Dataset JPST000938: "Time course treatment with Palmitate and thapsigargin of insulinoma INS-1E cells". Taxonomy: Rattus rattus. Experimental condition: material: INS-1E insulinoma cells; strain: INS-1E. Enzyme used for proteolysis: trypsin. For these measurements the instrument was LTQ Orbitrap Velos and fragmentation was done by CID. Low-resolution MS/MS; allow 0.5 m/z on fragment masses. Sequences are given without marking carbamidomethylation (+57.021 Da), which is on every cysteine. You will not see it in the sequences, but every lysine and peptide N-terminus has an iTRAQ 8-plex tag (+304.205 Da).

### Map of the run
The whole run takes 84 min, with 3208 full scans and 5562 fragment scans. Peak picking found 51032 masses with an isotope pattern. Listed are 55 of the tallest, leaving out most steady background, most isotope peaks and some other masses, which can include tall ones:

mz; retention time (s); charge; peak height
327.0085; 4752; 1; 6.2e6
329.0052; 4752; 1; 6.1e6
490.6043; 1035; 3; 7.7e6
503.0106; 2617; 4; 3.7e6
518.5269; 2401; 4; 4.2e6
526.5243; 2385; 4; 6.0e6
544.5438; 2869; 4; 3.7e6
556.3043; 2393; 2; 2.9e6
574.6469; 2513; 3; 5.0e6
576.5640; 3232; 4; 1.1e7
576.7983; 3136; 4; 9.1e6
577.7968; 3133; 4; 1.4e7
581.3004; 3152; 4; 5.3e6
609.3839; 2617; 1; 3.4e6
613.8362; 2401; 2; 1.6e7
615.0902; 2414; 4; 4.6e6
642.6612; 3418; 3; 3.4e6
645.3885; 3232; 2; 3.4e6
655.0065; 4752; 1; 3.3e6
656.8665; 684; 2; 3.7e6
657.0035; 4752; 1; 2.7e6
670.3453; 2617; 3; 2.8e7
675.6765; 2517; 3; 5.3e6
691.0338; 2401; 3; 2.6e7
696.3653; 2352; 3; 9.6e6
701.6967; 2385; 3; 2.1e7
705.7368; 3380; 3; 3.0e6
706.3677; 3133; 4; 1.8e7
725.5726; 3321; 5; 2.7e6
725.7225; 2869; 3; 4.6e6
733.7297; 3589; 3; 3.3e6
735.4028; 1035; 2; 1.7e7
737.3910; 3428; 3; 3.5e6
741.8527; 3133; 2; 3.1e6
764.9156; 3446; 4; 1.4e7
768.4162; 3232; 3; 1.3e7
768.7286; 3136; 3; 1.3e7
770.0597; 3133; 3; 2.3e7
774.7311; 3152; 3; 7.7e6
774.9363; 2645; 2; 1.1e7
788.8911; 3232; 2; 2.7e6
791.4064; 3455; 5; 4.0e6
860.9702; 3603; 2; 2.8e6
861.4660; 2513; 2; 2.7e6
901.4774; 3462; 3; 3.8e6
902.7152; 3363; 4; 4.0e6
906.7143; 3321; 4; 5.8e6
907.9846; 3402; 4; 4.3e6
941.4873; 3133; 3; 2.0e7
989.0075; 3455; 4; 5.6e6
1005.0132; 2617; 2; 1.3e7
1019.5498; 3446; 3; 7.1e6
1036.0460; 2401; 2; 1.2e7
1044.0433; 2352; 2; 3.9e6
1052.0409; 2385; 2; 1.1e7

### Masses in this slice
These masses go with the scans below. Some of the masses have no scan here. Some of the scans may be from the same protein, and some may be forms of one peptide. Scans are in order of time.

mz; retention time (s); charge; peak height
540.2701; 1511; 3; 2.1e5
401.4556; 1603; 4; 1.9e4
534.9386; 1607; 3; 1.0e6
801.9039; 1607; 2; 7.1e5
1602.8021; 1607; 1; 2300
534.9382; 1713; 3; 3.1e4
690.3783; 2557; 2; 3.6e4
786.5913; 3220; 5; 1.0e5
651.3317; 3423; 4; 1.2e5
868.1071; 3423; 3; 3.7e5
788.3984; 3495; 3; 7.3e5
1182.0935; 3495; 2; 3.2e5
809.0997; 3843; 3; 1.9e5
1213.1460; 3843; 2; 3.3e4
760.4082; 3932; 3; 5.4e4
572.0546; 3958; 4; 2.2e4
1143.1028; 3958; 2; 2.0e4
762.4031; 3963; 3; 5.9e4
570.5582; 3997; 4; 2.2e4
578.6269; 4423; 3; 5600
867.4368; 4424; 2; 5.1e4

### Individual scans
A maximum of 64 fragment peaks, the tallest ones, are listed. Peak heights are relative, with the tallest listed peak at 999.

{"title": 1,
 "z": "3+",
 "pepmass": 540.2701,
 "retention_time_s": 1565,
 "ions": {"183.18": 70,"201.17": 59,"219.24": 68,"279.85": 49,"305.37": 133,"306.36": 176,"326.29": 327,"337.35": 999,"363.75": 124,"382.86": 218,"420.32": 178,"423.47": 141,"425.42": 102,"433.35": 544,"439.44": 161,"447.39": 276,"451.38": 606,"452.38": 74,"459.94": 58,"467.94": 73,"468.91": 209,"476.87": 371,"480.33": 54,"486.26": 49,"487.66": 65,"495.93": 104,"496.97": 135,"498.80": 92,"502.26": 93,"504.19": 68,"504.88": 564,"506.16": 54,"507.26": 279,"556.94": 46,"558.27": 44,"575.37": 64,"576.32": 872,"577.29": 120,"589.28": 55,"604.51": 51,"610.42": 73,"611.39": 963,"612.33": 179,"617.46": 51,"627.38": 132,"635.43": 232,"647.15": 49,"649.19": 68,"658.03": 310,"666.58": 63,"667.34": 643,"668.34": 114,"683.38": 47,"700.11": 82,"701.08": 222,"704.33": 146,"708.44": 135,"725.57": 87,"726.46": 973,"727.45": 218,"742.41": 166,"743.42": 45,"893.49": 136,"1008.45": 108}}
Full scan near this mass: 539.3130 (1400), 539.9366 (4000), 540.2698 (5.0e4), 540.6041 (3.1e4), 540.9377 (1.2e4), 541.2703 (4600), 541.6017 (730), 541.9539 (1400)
Matched peaks:
- y1 +K, 451.38
- y2 +C, 611.39
- y2++, 306.36
- y3 +D, 726.46
- y3++, 363.75
- y5++ +P(+15.99)L, 476.87
- y6++ +C, 556.94
- b2 +DS, 507.26
- b3 +C, 667.34
- b5 +P(+15.99)L, 893.49
- b5++, 447.39
- b6 +D, 1008.45
- b6++, 504.88
- y1-H2O, 433.35
- y3-H2O, 708.44
- y5-H2O++, 467.94
- b6-H2O++, 495.93
- b1 or y4++, 420.32
- y1 iso1, 452.38
- y2 iso1, 612.33
- b3 iso1, 668.34
- y3 iso1, 727.45
Best hit: DSCP(+15.99)LDCK, probability 70%
From: Serine/arginine-rich splicing factor 3 (Srsf3, Q0ZFS8, Rattus norvegicus), if the peptide is right

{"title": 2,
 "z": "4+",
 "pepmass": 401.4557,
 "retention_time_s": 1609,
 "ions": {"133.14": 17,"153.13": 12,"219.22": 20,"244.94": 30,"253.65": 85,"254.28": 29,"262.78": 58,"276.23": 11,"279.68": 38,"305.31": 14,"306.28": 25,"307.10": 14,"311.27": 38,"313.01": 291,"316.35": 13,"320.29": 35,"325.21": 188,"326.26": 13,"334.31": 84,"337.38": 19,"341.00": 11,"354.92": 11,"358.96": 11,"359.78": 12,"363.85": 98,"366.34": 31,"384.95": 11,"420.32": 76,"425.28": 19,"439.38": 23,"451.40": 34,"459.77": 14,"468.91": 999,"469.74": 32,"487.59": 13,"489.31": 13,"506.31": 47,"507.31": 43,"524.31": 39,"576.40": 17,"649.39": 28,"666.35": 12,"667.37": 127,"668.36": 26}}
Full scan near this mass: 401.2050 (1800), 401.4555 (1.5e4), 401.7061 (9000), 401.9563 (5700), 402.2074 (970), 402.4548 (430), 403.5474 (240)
Matched peaks:
- y1 +K, 451.40
- y2++ +C, 306.28
- y3++ +D, 363.85
- y5++ +PL, 468.91
- b3 +DSC, 667.37
- b3++, 334.31
- b5++ +PL, 439.38
- b3-H2O, 649.39
- b3 iso1, 668.36
Best hit: DSCPLDCK, probability 99%
From: Serine/arginine-rich splicing factor 3 (Srsf3, Q0ZFS8, Rattus norvegicus)

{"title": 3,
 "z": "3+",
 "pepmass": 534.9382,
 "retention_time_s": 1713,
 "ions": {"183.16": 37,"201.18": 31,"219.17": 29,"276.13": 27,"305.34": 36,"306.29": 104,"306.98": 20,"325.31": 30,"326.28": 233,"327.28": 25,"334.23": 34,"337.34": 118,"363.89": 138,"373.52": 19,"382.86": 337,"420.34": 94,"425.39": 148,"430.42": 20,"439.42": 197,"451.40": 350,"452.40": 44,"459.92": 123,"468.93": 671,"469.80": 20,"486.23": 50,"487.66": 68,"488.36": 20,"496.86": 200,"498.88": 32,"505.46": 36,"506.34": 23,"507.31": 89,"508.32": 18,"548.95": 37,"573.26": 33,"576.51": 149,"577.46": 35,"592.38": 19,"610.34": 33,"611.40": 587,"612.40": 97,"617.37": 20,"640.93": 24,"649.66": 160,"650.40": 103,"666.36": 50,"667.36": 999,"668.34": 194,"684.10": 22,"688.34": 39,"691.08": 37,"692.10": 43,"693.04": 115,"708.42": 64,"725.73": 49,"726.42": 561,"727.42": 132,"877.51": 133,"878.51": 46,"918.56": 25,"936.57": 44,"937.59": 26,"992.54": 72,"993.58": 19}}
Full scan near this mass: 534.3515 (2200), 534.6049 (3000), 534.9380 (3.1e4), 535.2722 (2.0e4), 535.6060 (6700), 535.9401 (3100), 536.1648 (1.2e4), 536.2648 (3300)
The same neutral mass as scan 2, at another charge, but 2 min later. The peaks in common include that scan's b3, b5++, y1, y2++, y3++ and y5++.
Matched peaks:
- y1 +K, 451.40
- y2 +C, 611.40
- y2++, 306.29
- y3 +D, 726.42
- y3++, 363.89
- y5 +PL, 936.57
- y5++, 468.93
- y6++ +C, 548.95
- b1 +D, 420.34
- b2 +S, 507.31
- b3 +C, 667.36
- b4++ +P, 382.86
- b5 +L, 877.51
- b5++, 439.42
- b6 +D, 992.54
- b6++, 496.86
- y3-H2O, 708.42
- y5-H2O, 918.56
- y5-H2O++, 459.92
- b5-H2O++, 430.42
- y1 iso1, 452.40
- b2 iso1, 508.32
- y2 iso1, 612.40
- b3 iso1, 668.34
- y3 iso1, 727.42
- b5 iso1, 878.51
- y5 iso1, 937.59
- b6 iso1, 993.58
Best hit: DSCPLDCK, probability 99%
From: Serine/arginine-rich splicing factor 3 (Srsf3, Q0ZFS8, Rattus norvegicus)

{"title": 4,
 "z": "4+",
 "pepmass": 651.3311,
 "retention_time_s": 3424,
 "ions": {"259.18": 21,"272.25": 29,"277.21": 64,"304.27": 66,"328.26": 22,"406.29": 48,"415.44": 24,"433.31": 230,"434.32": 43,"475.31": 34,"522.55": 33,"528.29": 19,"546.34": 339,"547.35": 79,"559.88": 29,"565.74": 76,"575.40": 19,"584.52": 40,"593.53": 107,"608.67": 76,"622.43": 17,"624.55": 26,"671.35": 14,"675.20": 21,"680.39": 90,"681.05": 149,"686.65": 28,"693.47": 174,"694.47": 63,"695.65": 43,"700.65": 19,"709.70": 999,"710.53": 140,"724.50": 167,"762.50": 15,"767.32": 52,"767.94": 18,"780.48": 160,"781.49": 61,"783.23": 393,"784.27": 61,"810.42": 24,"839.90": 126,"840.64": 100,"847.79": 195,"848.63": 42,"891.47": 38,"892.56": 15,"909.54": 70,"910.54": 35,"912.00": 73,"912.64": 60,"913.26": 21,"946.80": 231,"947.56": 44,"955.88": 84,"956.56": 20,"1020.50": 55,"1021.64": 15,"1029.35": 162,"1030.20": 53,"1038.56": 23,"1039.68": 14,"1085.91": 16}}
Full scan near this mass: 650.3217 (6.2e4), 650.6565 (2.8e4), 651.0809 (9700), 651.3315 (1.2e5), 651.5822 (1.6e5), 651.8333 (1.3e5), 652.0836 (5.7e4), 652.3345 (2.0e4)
Matched peaks:
- y2 +ER, 304.27
- y3 +E, 433.31
- y4 +I, 546.34
- y5 +F, 693.47
- y6 +S, 780.48
- y7 +E, 909.54
- y8 +E, 1038.56
- y9++ +F, 593.53
- y18+++, 724.50
- b7++, 559.88
- b8++ +E, 624.55
- b10++ +GI, 709.70
- b11++ +F, 783.23
- b12++ +E, 847.79
- b13++ +E, 912.00
- b14++ +S, 955.88
- y7-H2O, 891.47
- b5 or b14-H2O++, 946.80
- b15++ or y17++, 1029.35
- y3 iso1, 434.32
- y4 iso1, 547.35
- y5 iso1, 694.47
- y6 iso1, 781.49
- y7-H2O iso1, 892.56
- y7 iso1, 910.54
- y8 iso1, 1039.68
Best hit: QLPFRGDEGIFEESFIEER, probability 99%
From: RCG36369, isoform CRA_b (rCG_36369, A6IQ98, Rattus norvegicus)

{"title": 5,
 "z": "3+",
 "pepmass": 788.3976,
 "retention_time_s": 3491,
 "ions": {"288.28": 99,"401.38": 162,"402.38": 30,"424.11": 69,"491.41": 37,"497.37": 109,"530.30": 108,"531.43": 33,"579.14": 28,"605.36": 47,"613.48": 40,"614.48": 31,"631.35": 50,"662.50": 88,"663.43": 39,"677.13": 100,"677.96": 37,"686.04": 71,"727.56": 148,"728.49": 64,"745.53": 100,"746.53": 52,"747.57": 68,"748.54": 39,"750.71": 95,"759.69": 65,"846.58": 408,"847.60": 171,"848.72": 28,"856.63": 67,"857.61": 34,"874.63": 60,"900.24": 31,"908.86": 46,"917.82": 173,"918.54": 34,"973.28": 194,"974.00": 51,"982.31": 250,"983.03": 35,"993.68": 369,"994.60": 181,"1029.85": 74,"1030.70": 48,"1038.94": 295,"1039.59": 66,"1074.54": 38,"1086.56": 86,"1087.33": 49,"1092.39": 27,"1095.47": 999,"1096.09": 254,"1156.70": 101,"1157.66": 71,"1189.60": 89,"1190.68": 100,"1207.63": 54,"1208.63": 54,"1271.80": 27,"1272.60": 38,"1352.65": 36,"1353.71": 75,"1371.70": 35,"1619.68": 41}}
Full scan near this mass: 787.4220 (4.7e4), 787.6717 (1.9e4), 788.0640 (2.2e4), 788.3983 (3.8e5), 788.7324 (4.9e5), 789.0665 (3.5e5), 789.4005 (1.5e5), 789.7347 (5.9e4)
Matched peaks:
- y2 +IR, 288.28
- y3 +L, 401.38
- y4 +E, 530.30
- y5 +T, 631.35
- y6 +N, 745.53
- y7 +E, 874.63
- y9 +DW(+31.99), 1207.63
- y10++ +Y, 686.04
- y11++ +F, 759.69
- b2 +SV, 491.41
- b3 +N, 605.36
- b4 +G, 662.50
- b6 +LA, 846.58
- b7 +F, 993.68
- b7++, 497.37
- b8 +Y, 1156.70
- b8++, 579.14
- b9 +D, 1271.80
- b13++, 917.82
- b14++ +E, 982.31
- b15++ +L, 1038.94
- b16++ +I, 1095.47
- y5-H2O, 613.48
- y6-H2O, 727.56
- y7-H2O, 856.63
- y9-H2O, 1189.60
- y9-NH3, 1190.68
- y10-H2O, 1352.65
- y10-NH3, 1353.71
- y10-H2O++, 677.13
- y11-H2O++, 750.71
- b14-H2O++, 973.28
- a5, 747.57
- y3 iso1, 402.38
- y4 iso1, 531.43
- b4 iso1, 663.43
- y6 iso1, 746.53
- b6 iso1, 847.60
- b7 iso1, 994.60
- b8 iso1, 1157.66
Best hit: SVNGLAFYDW(+31.99)ENTELIR, probability 90%
From: Coatomer subunit beta' (Copb2, O35142, Rattus norvegicus)

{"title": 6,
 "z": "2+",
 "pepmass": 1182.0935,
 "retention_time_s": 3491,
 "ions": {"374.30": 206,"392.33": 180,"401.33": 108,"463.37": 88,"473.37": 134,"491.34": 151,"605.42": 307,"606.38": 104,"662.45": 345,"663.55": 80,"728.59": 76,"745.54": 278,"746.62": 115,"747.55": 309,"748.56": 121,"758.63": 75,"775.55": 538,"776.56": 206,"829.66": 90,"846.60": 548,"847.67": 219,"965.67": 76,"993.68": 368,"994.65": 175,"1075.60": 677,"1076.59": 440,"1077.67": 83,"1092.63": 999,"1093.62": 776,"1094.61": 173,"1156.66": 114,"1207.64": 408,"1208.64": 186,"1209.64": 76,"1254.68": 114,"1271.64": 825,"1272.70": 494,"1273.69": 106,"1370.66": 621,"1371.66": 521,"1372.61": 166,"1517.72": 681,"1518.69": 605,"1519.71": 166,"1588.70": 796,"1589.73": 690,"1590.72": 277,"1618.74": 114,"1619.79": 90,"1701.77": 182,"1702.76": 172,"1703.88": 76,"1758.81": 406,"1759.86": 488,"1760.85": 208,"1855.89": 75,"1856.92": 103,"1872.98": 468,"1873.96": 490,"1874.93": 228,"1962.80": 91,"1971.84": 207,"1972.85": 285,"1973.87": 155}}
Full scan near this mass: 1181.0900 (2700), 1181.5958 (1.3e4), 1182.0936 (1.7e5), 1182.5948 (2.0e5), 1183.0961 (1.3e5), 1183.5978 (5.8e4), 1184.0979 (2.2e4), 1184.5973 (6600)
The same neutral mass as scan 5, at another charge and at about the same time. Shared peaks include that scan's b4, b6, b7, b8, b9, y3, y6 and y9.
Matched peaks:
- y3 +LIR, 401.33
- y6 +NTE, 745.54
- y8 +W(+31.99)E, 1092.63
- y9 +D, 1207.64
- y10 +Y, 1370.66
- y11 +F, 1517.72
- y12 +A, 1588.70
- y13 +L, 1701.77
- y14 +G, 1758.81
- y15 +N, 1872.98
- b1 +S, 392.33
- b2 +V, 491.34
- b3 +N, 605.42
- b4 +G, 662.45
- b5 +L, 775.55
- b6 +A, 846.60
- b7 +F, 993.68
- b8 +Y, 1156.66
- b9 +D, 1271.64
- b11 +W(+31.99)E, 1618.74
- y6-NH3, 728.59
- y8-NH3, 1075.60
- y15-NH3, 1855.89
- b2-H2O, 473.37
- b5-NH3, 758.63
- b6-NH3, 829.66
- b9-NH3, 1254.68
- a2, 463.37
- a5, 747.55
- a7, 965.67
- b3 iso1, 606.38
- b4 iso1, 663.55
- y6 iso1, 746.62
- b5 iso1, 776.56
- b6 iso1, 847.67
- b7 iso1, 994.65
- y8-NH3 iso1, 1076.59
- y8 iso1, 1093.62
- y9 iso1, 1208.64
- b9 iso1, 1272.70
- y10 iso1, 1371.66
- y11 iso1, 1518.69
- y12 iso1, 1589.73
- b11 iso1, 1619.79
- y13 iso1, 1702.76
- y14 iso1, 1759.86
- y15-NH3 iso1, 1856.92
- y15 iso1, 1873.96
Best hit: SVNGLAFYDW(+31.99)ENTELIR, probability 90%
From: Coatomer subunit beta' (Copb2, O35142, Rattus norvegicus)

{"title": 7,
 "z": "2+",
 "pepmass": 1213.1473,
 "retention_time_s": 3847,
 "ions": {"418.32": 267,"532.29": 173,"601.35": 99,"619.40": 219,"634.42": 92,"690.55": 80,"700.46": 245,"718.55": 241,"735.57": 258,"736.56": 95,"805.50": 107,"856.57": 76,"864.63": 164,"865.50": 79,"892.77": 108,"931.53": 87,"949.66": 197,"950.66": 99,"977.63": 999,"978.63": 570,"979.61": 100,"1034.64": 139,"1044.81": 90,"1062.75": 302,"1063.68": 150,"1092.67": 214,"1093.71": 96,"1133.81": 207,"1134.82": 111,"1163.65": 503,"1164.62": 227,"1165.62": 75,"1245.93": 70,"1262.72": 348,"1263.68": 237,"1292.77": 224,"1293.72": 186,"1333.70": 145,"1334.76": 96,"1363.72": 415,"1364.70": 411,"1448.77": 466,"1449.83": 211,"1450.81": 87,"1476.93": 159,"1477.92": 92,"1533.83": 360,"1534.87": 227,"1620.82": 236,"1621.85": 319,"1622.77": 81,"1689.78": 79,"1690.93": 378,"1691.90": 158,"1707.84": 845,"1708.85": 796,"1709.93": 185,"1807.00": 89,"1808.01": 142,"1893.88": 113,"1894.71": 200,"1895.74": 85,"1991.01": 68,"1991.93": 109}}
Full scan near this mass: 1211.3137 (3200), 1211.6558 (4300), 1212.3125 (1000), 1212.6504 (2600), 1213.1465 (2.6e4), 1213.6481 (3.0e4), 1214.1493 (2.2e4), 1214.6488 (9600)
Matched peaks:
- y5, 634.42
- y6 +T, 735.57
- y8 +LE, 977.63
- y9 +D, 1092.67
- y10 +A, 1163.65
- y11 +E, 1292.77
- y12 +A, 1363.72
- y13 +L, 1476.93
- y14 +G, 1533.83
- y15 +S, 1620.82
- y16 +S, 1707.84
- y17 +V, 1807.00
- y18 +S, 1893.88
- b1 +I, 418.32
- b2 +N, 532.29
- b3 +S, 619.40
- b4 +V, 718.55
- b5 +S, 805.50
- b7 +SG, 949.66
- b8 +L, 1062.75
- b9 +A, 1133.81
- b10 +E, 1262.72
- b11 +A, 1333.70
- b12 +D, 1448.77
- b14 +LE, 1690.93
- y16-H2O, 1689.78
- y19-NH3, 1991.01
- b3-H2O, 601.35
- b4-H2O, 700.46
- b7-H2O, 931.53
- a4, 690.55
- a8, 1034.64
- y7 or a6, 864.63
- y6 iso1, 736.56
- b7 iso1, 950.66
- y8 iso1, 978.63
- b8 iso1, 1063.68
- y9 iso1, 1093.71
- b9 iso1, 1134.82
- y10 iso1, 1164.62
- b10 iso1, 1263.68
- y11 iso1, 1293.72
- b11 iso1, 1334.76
- y12 iso1, 1364.70
- b12 iso1, 1449.83
- y13 iso1, 1477.92
- y14 iso1, 1534.87
- b14 iso1, 1691.90
- y16 iso1, 1708.85
Best hit: INSVSSGLAEADLETFLQAR, probability 99%
From: Citramalyl-CoA lyase, mitochondrial (Clybl, Q5I0K3, Rattus norvegicus)

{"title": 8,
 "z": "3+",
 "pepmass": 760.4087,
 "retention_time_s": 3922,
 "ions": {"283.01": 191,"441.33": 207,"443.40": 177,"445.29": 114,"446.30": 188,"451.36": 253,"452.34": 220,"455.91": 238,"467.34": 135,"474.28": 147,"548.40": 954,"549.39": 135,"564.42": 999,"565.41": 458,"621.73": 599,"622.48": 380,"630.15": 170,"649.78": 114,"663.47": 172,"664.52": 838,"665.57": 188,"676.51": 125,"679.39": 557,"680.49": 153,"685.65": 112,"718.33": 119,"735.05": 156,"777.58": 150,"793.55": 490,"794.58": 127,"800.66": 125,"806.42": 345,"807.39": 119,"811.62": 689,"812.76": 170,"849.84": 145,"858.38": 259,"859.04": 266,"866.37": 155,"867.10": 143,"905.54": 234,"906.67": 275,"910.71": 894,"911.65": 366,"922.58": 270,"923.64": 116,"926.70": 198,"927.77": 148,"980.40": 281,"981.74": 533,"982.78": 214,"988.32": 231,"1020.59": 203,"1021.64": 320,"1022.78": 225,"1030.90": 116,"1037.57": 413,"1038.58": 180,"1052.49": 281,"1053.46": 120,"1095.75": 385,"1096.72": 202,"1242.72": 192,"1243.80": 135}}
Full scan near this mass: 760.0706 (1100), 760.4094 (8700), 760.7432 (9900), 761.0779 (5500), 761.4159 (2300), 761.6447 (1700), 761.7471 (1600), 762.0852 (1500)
Matched peaks:
- y1 +K, 451.36
- y2 +P(+15.99), 564.42
- y2++, 283.01
- y4 +ND, 793.55
- y5 +E, 922.58
- y6 +D, 1037.57
- y8++ +NF, 649.78
- y9++ +A, 685.65
- b3 +FLV, 664.52
- b4 +F, 811.62
- b5 +V, 910.71
- b6 +A, 981.74
- b7 +N, 1095.75
- b7++, 548.40
- b8 +F, 1242.72
- b8++, 621.73
- y6-NH3, 1020.59
- y3 or b9++, 679.39
- y10++ or b10-H2O++, 735.05
- b12++ or y12++, 858.38
- y5-NH3 or y13-H2O++, 905.54
- b3 iso1, 665.57
- y4 iso1, 794.58
- b4 iso1, 812.76
- b5 iso1, 911.65
- y5 iso1, 923.64
- b6 iso1, 982.78
- y6 iso1, 1038.58
- b7 iso1, 1096.72
- b8 iso1, 1243.80
Best hit: FLVFVANFDENDP(+15.99)K, probability 70%
From: Rab GDP dissociation inhibitor alpha (Gdi1, P50398, Rattus norvegicus), if the peptide is right

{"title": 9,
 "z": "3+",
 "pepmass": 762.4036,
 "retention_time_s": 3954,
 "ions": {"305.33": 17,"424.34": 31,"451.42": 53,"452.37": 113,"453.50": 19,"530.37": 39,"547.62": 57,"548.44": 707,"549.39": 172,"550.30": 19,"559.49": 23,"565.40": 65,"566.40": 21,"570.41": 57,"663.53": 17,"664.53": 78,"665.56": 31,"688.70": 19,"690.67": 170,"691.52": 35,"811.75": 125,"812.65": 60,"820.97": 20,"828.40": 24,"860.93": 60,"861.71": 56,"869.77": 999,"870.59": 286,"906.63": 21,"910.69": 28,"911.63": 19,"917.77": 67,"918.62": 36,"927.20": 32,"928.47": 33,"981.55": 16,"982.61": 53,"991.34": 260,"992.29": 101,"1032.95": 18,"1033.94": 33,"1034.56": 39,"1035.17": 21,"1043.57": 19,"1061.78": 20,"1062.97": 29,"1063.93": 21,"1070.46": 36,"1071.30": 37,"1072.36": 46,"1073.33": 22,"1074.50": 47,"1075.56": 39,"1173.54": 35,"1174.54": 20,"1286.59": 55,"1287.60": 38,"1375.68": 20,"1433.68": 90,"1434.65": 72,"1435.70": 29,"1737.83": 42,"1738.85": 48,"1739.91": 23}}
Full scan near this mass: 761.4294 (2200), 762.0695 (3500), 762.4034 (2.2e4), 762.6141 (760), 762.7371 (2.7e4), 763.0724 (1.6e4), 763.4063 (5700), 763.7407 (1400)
Matched peaks:
- y1 +K, 451.42
- y2 +P, 548.44
- y3 +D, 663.53
- y5 +EN, 906.63
- y6 +D(+21.98), 1043.57
- y9 +ANF, 1375.68
- y13++, 917.77
- b1 +F, 452.37
- b2 +L, 565.40
- b3 +V, 664.53
- b5 +FV, 910.69
- b9++, 690.67
- b12 +END, 1737.83
- b12++, 869.77
- y2-H2O, 530.37
- a1, 424.34
- b1 iso1, 453.50
- y2 iso1, 549.39
- b2 iso1, 566.40
- b3 iso1, 665.56
- b5 iso1, 911.63
- b12 iso1, 1738.85
Best hit: FLVFVANFDENDPK with a sodium ion in place of a proton (+21.982 Da); the site is not settled, probability 90%
From: Rab GDP dissociation inhibitor alpha (Gdi1, P50398, Rattus norvegicus)

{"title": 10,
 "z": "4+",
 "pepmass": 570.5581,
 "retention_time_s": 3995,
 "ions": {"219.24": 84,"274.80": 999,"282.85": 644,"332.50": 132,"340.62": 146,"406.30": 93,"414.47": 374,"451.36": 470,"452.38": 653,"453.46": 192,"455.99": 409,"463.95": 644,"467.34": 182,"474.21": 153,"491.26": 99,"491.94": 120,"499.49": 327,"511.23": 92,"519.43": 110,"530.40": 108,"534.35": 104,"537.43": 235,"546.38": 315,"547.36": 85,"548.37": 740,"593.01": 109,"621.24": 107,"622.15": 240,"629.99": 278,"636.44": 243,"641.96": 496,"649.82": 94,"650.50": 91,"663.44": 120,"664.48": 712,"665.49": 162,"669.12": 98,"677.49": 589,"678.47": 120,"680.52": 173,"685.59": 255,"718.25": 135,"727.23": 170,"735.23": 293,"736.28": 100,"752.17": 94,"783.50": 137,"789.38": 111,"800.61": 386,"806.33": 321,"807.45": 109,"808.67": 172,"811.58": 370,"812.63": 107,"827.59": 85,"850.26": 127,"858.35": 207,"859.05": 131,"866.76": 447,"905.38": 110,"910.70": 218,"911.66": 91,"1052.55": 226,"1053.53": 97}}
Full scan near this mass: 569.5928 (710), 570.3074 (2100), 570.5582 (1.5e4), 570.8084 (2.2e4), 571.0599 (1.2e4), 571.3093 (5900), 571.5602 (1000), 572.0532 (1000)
Matched peaks: none
Best hit: unknown

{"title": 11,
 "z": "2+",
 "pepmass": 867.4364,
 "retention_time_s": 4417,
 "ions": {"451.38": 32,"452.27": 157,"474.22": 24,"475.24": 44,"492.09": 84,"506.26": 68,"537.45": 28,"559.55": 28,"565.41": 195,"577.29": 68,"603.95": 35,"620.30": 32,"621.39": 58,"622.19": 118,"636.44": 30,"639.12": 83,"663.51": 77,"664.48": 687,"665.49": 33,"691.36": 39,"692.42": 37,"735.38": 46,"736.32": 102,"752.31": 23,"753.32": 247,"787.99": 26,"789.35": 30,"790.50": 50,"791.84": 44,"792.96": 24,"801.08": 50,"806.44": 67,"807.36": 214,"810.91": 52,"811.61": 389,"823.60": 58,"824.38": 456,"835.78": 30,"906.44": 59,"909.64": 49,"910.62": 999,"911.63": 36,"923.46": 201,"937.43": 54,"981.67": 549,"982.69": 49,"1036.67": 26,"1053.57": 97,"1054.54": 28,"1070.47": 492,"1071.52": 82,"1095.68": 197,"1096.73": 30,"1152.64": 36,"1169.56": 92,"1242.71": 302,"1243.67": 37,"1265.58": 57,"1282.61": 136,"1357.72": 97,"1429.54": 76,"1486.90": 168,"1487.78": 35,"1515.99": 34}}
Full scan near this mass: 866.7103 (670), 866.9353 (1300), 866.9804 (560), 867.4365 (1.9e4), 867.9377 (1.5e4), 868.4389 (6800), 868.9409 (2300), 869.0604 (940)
Compared with scan 9, this peptide measures about 551.33 Da lighter. The peaks in common include scan 9's b1, b2, b3 and b5. Moved by the same mass: that scan's y6 to 492.09 (y4 here), y9 to 824.38 (y7 here).
Matched peaks:
- y4, 492.09
- y5 +F, 639.12
- y6 +N, 753.32
- y7 +A, 824.38
- y8 +V, 923.46
- y9 +F, 1070.47
- y10 +V, 1169.56
- y11 +L, 1282.61
- b1 +F, 452.27
- b2 +L, 565.41
- b3 +V, 664.48
- b4 +F, 811.61
- b5 +V, 910.62
- b6 +A, 981.67
- b7 +N, 1095.68
- b8 +F, 1242.71
- b9 +D, 1357.72
- b10 +E, 1486.90
- y4-H2O, 474.22
- y4-NH3, 475.24
- y5-NH3, 622.19
- y6-H2O, 735.38
- y6-NH3, 736.32
- y7-NH3, 807.36
- y8-NH3, 906.44
- y11-NH3, 1265.58
- a2, 537.45
- a3, 636.44
- b3 iso1, 665.49
- b5 iso1, 911.63
- b6 iso1, 982.69
- y9 iso1, 1071.52
- b7 iso1, 1096.73
- b8 iso1, 1243.67
- b10 iso1, 1487.78
Best hit: FLVFVANFDEND, probability 99%
From: Rab GDP dissociation inhibitor alpha (Gdi1, P50398, Rattus norvegicus)

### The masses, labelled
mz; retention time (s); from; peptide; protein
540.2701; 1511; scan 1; DSCP(+15.99)LDCK (uncertain); Srsf3, if the peptide is right
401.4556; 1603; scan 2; DSCPLDCK; Srsf3
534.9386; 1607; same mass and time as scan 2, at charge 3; DSCPLDCK; Srsf3
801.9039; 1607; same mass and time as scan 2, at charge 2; DSCPLDCK; Srsf3
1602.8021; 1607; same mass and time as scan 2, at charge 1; DSCPLDCK; Srsf3
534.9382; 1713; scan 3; DSCPLDCK; Srsf3
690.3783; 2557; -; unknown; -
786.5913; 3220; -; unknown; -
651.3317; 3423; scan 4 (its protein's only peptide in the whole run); QLPFRGDEGIFEESFIEER; RCG36369, isoform CRA_b (A6IQ98) (rests on one peptide)
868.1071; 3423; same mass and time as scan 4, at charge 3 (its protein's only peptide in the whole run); QLPFRGDEGIFEESFIEER; RCG36369, isoform CRA_b (A6IQ98) (rests on one peptide)
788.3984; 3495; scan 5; SVNGLAFYDW(+31.99)ENTELIR; Copb2
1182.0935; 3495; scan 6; SVNGLAFYDW(+31.99)ENTELIR; Copb2
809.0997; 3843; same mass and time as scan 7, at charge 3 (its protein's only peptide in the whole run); INSVSSGLAEADLETFLQAR; Clybl (rests on one peptide)
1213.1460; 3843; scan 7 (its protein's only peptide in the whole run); INSVSSGLAEADLETFLQAR; Clybl (rests on one peptide)
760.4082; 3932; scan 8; FLVFVANFDENDP(+15.99)K (uncertain); Gdi1, if the peptide is right
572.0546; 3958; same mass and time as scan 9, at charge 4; FLVFVANFDENDPK plus a sodium ion in place of a proton (+21.982 Da), site not determined; Gdi1
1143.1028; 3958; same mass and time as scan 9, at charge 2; FLVFVANFDENDPK with a sodium ion in place of a proton (+21.982 Da); the site is not settled; Gdi1
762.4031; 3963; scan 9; FLVFVANFDENDPK with a sodium ion in place of a proton (+21.982 Da) (unlocalised); Gdi1
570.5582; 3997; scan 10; unknown; -
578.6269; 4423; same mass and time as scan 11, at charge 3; FLVFVANFDEND; Gdi1
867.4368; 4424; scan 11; FLVFVANFDEND; Gdi1

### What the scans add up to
- Scans 9 and 11: 2 peptides of Rab GDP dissociation inhibitor alpha (Gdi1, P50398, Rattus norvegicus). These scans cover residues 143-156 of its 447 residues. Scan 8 may belong here too.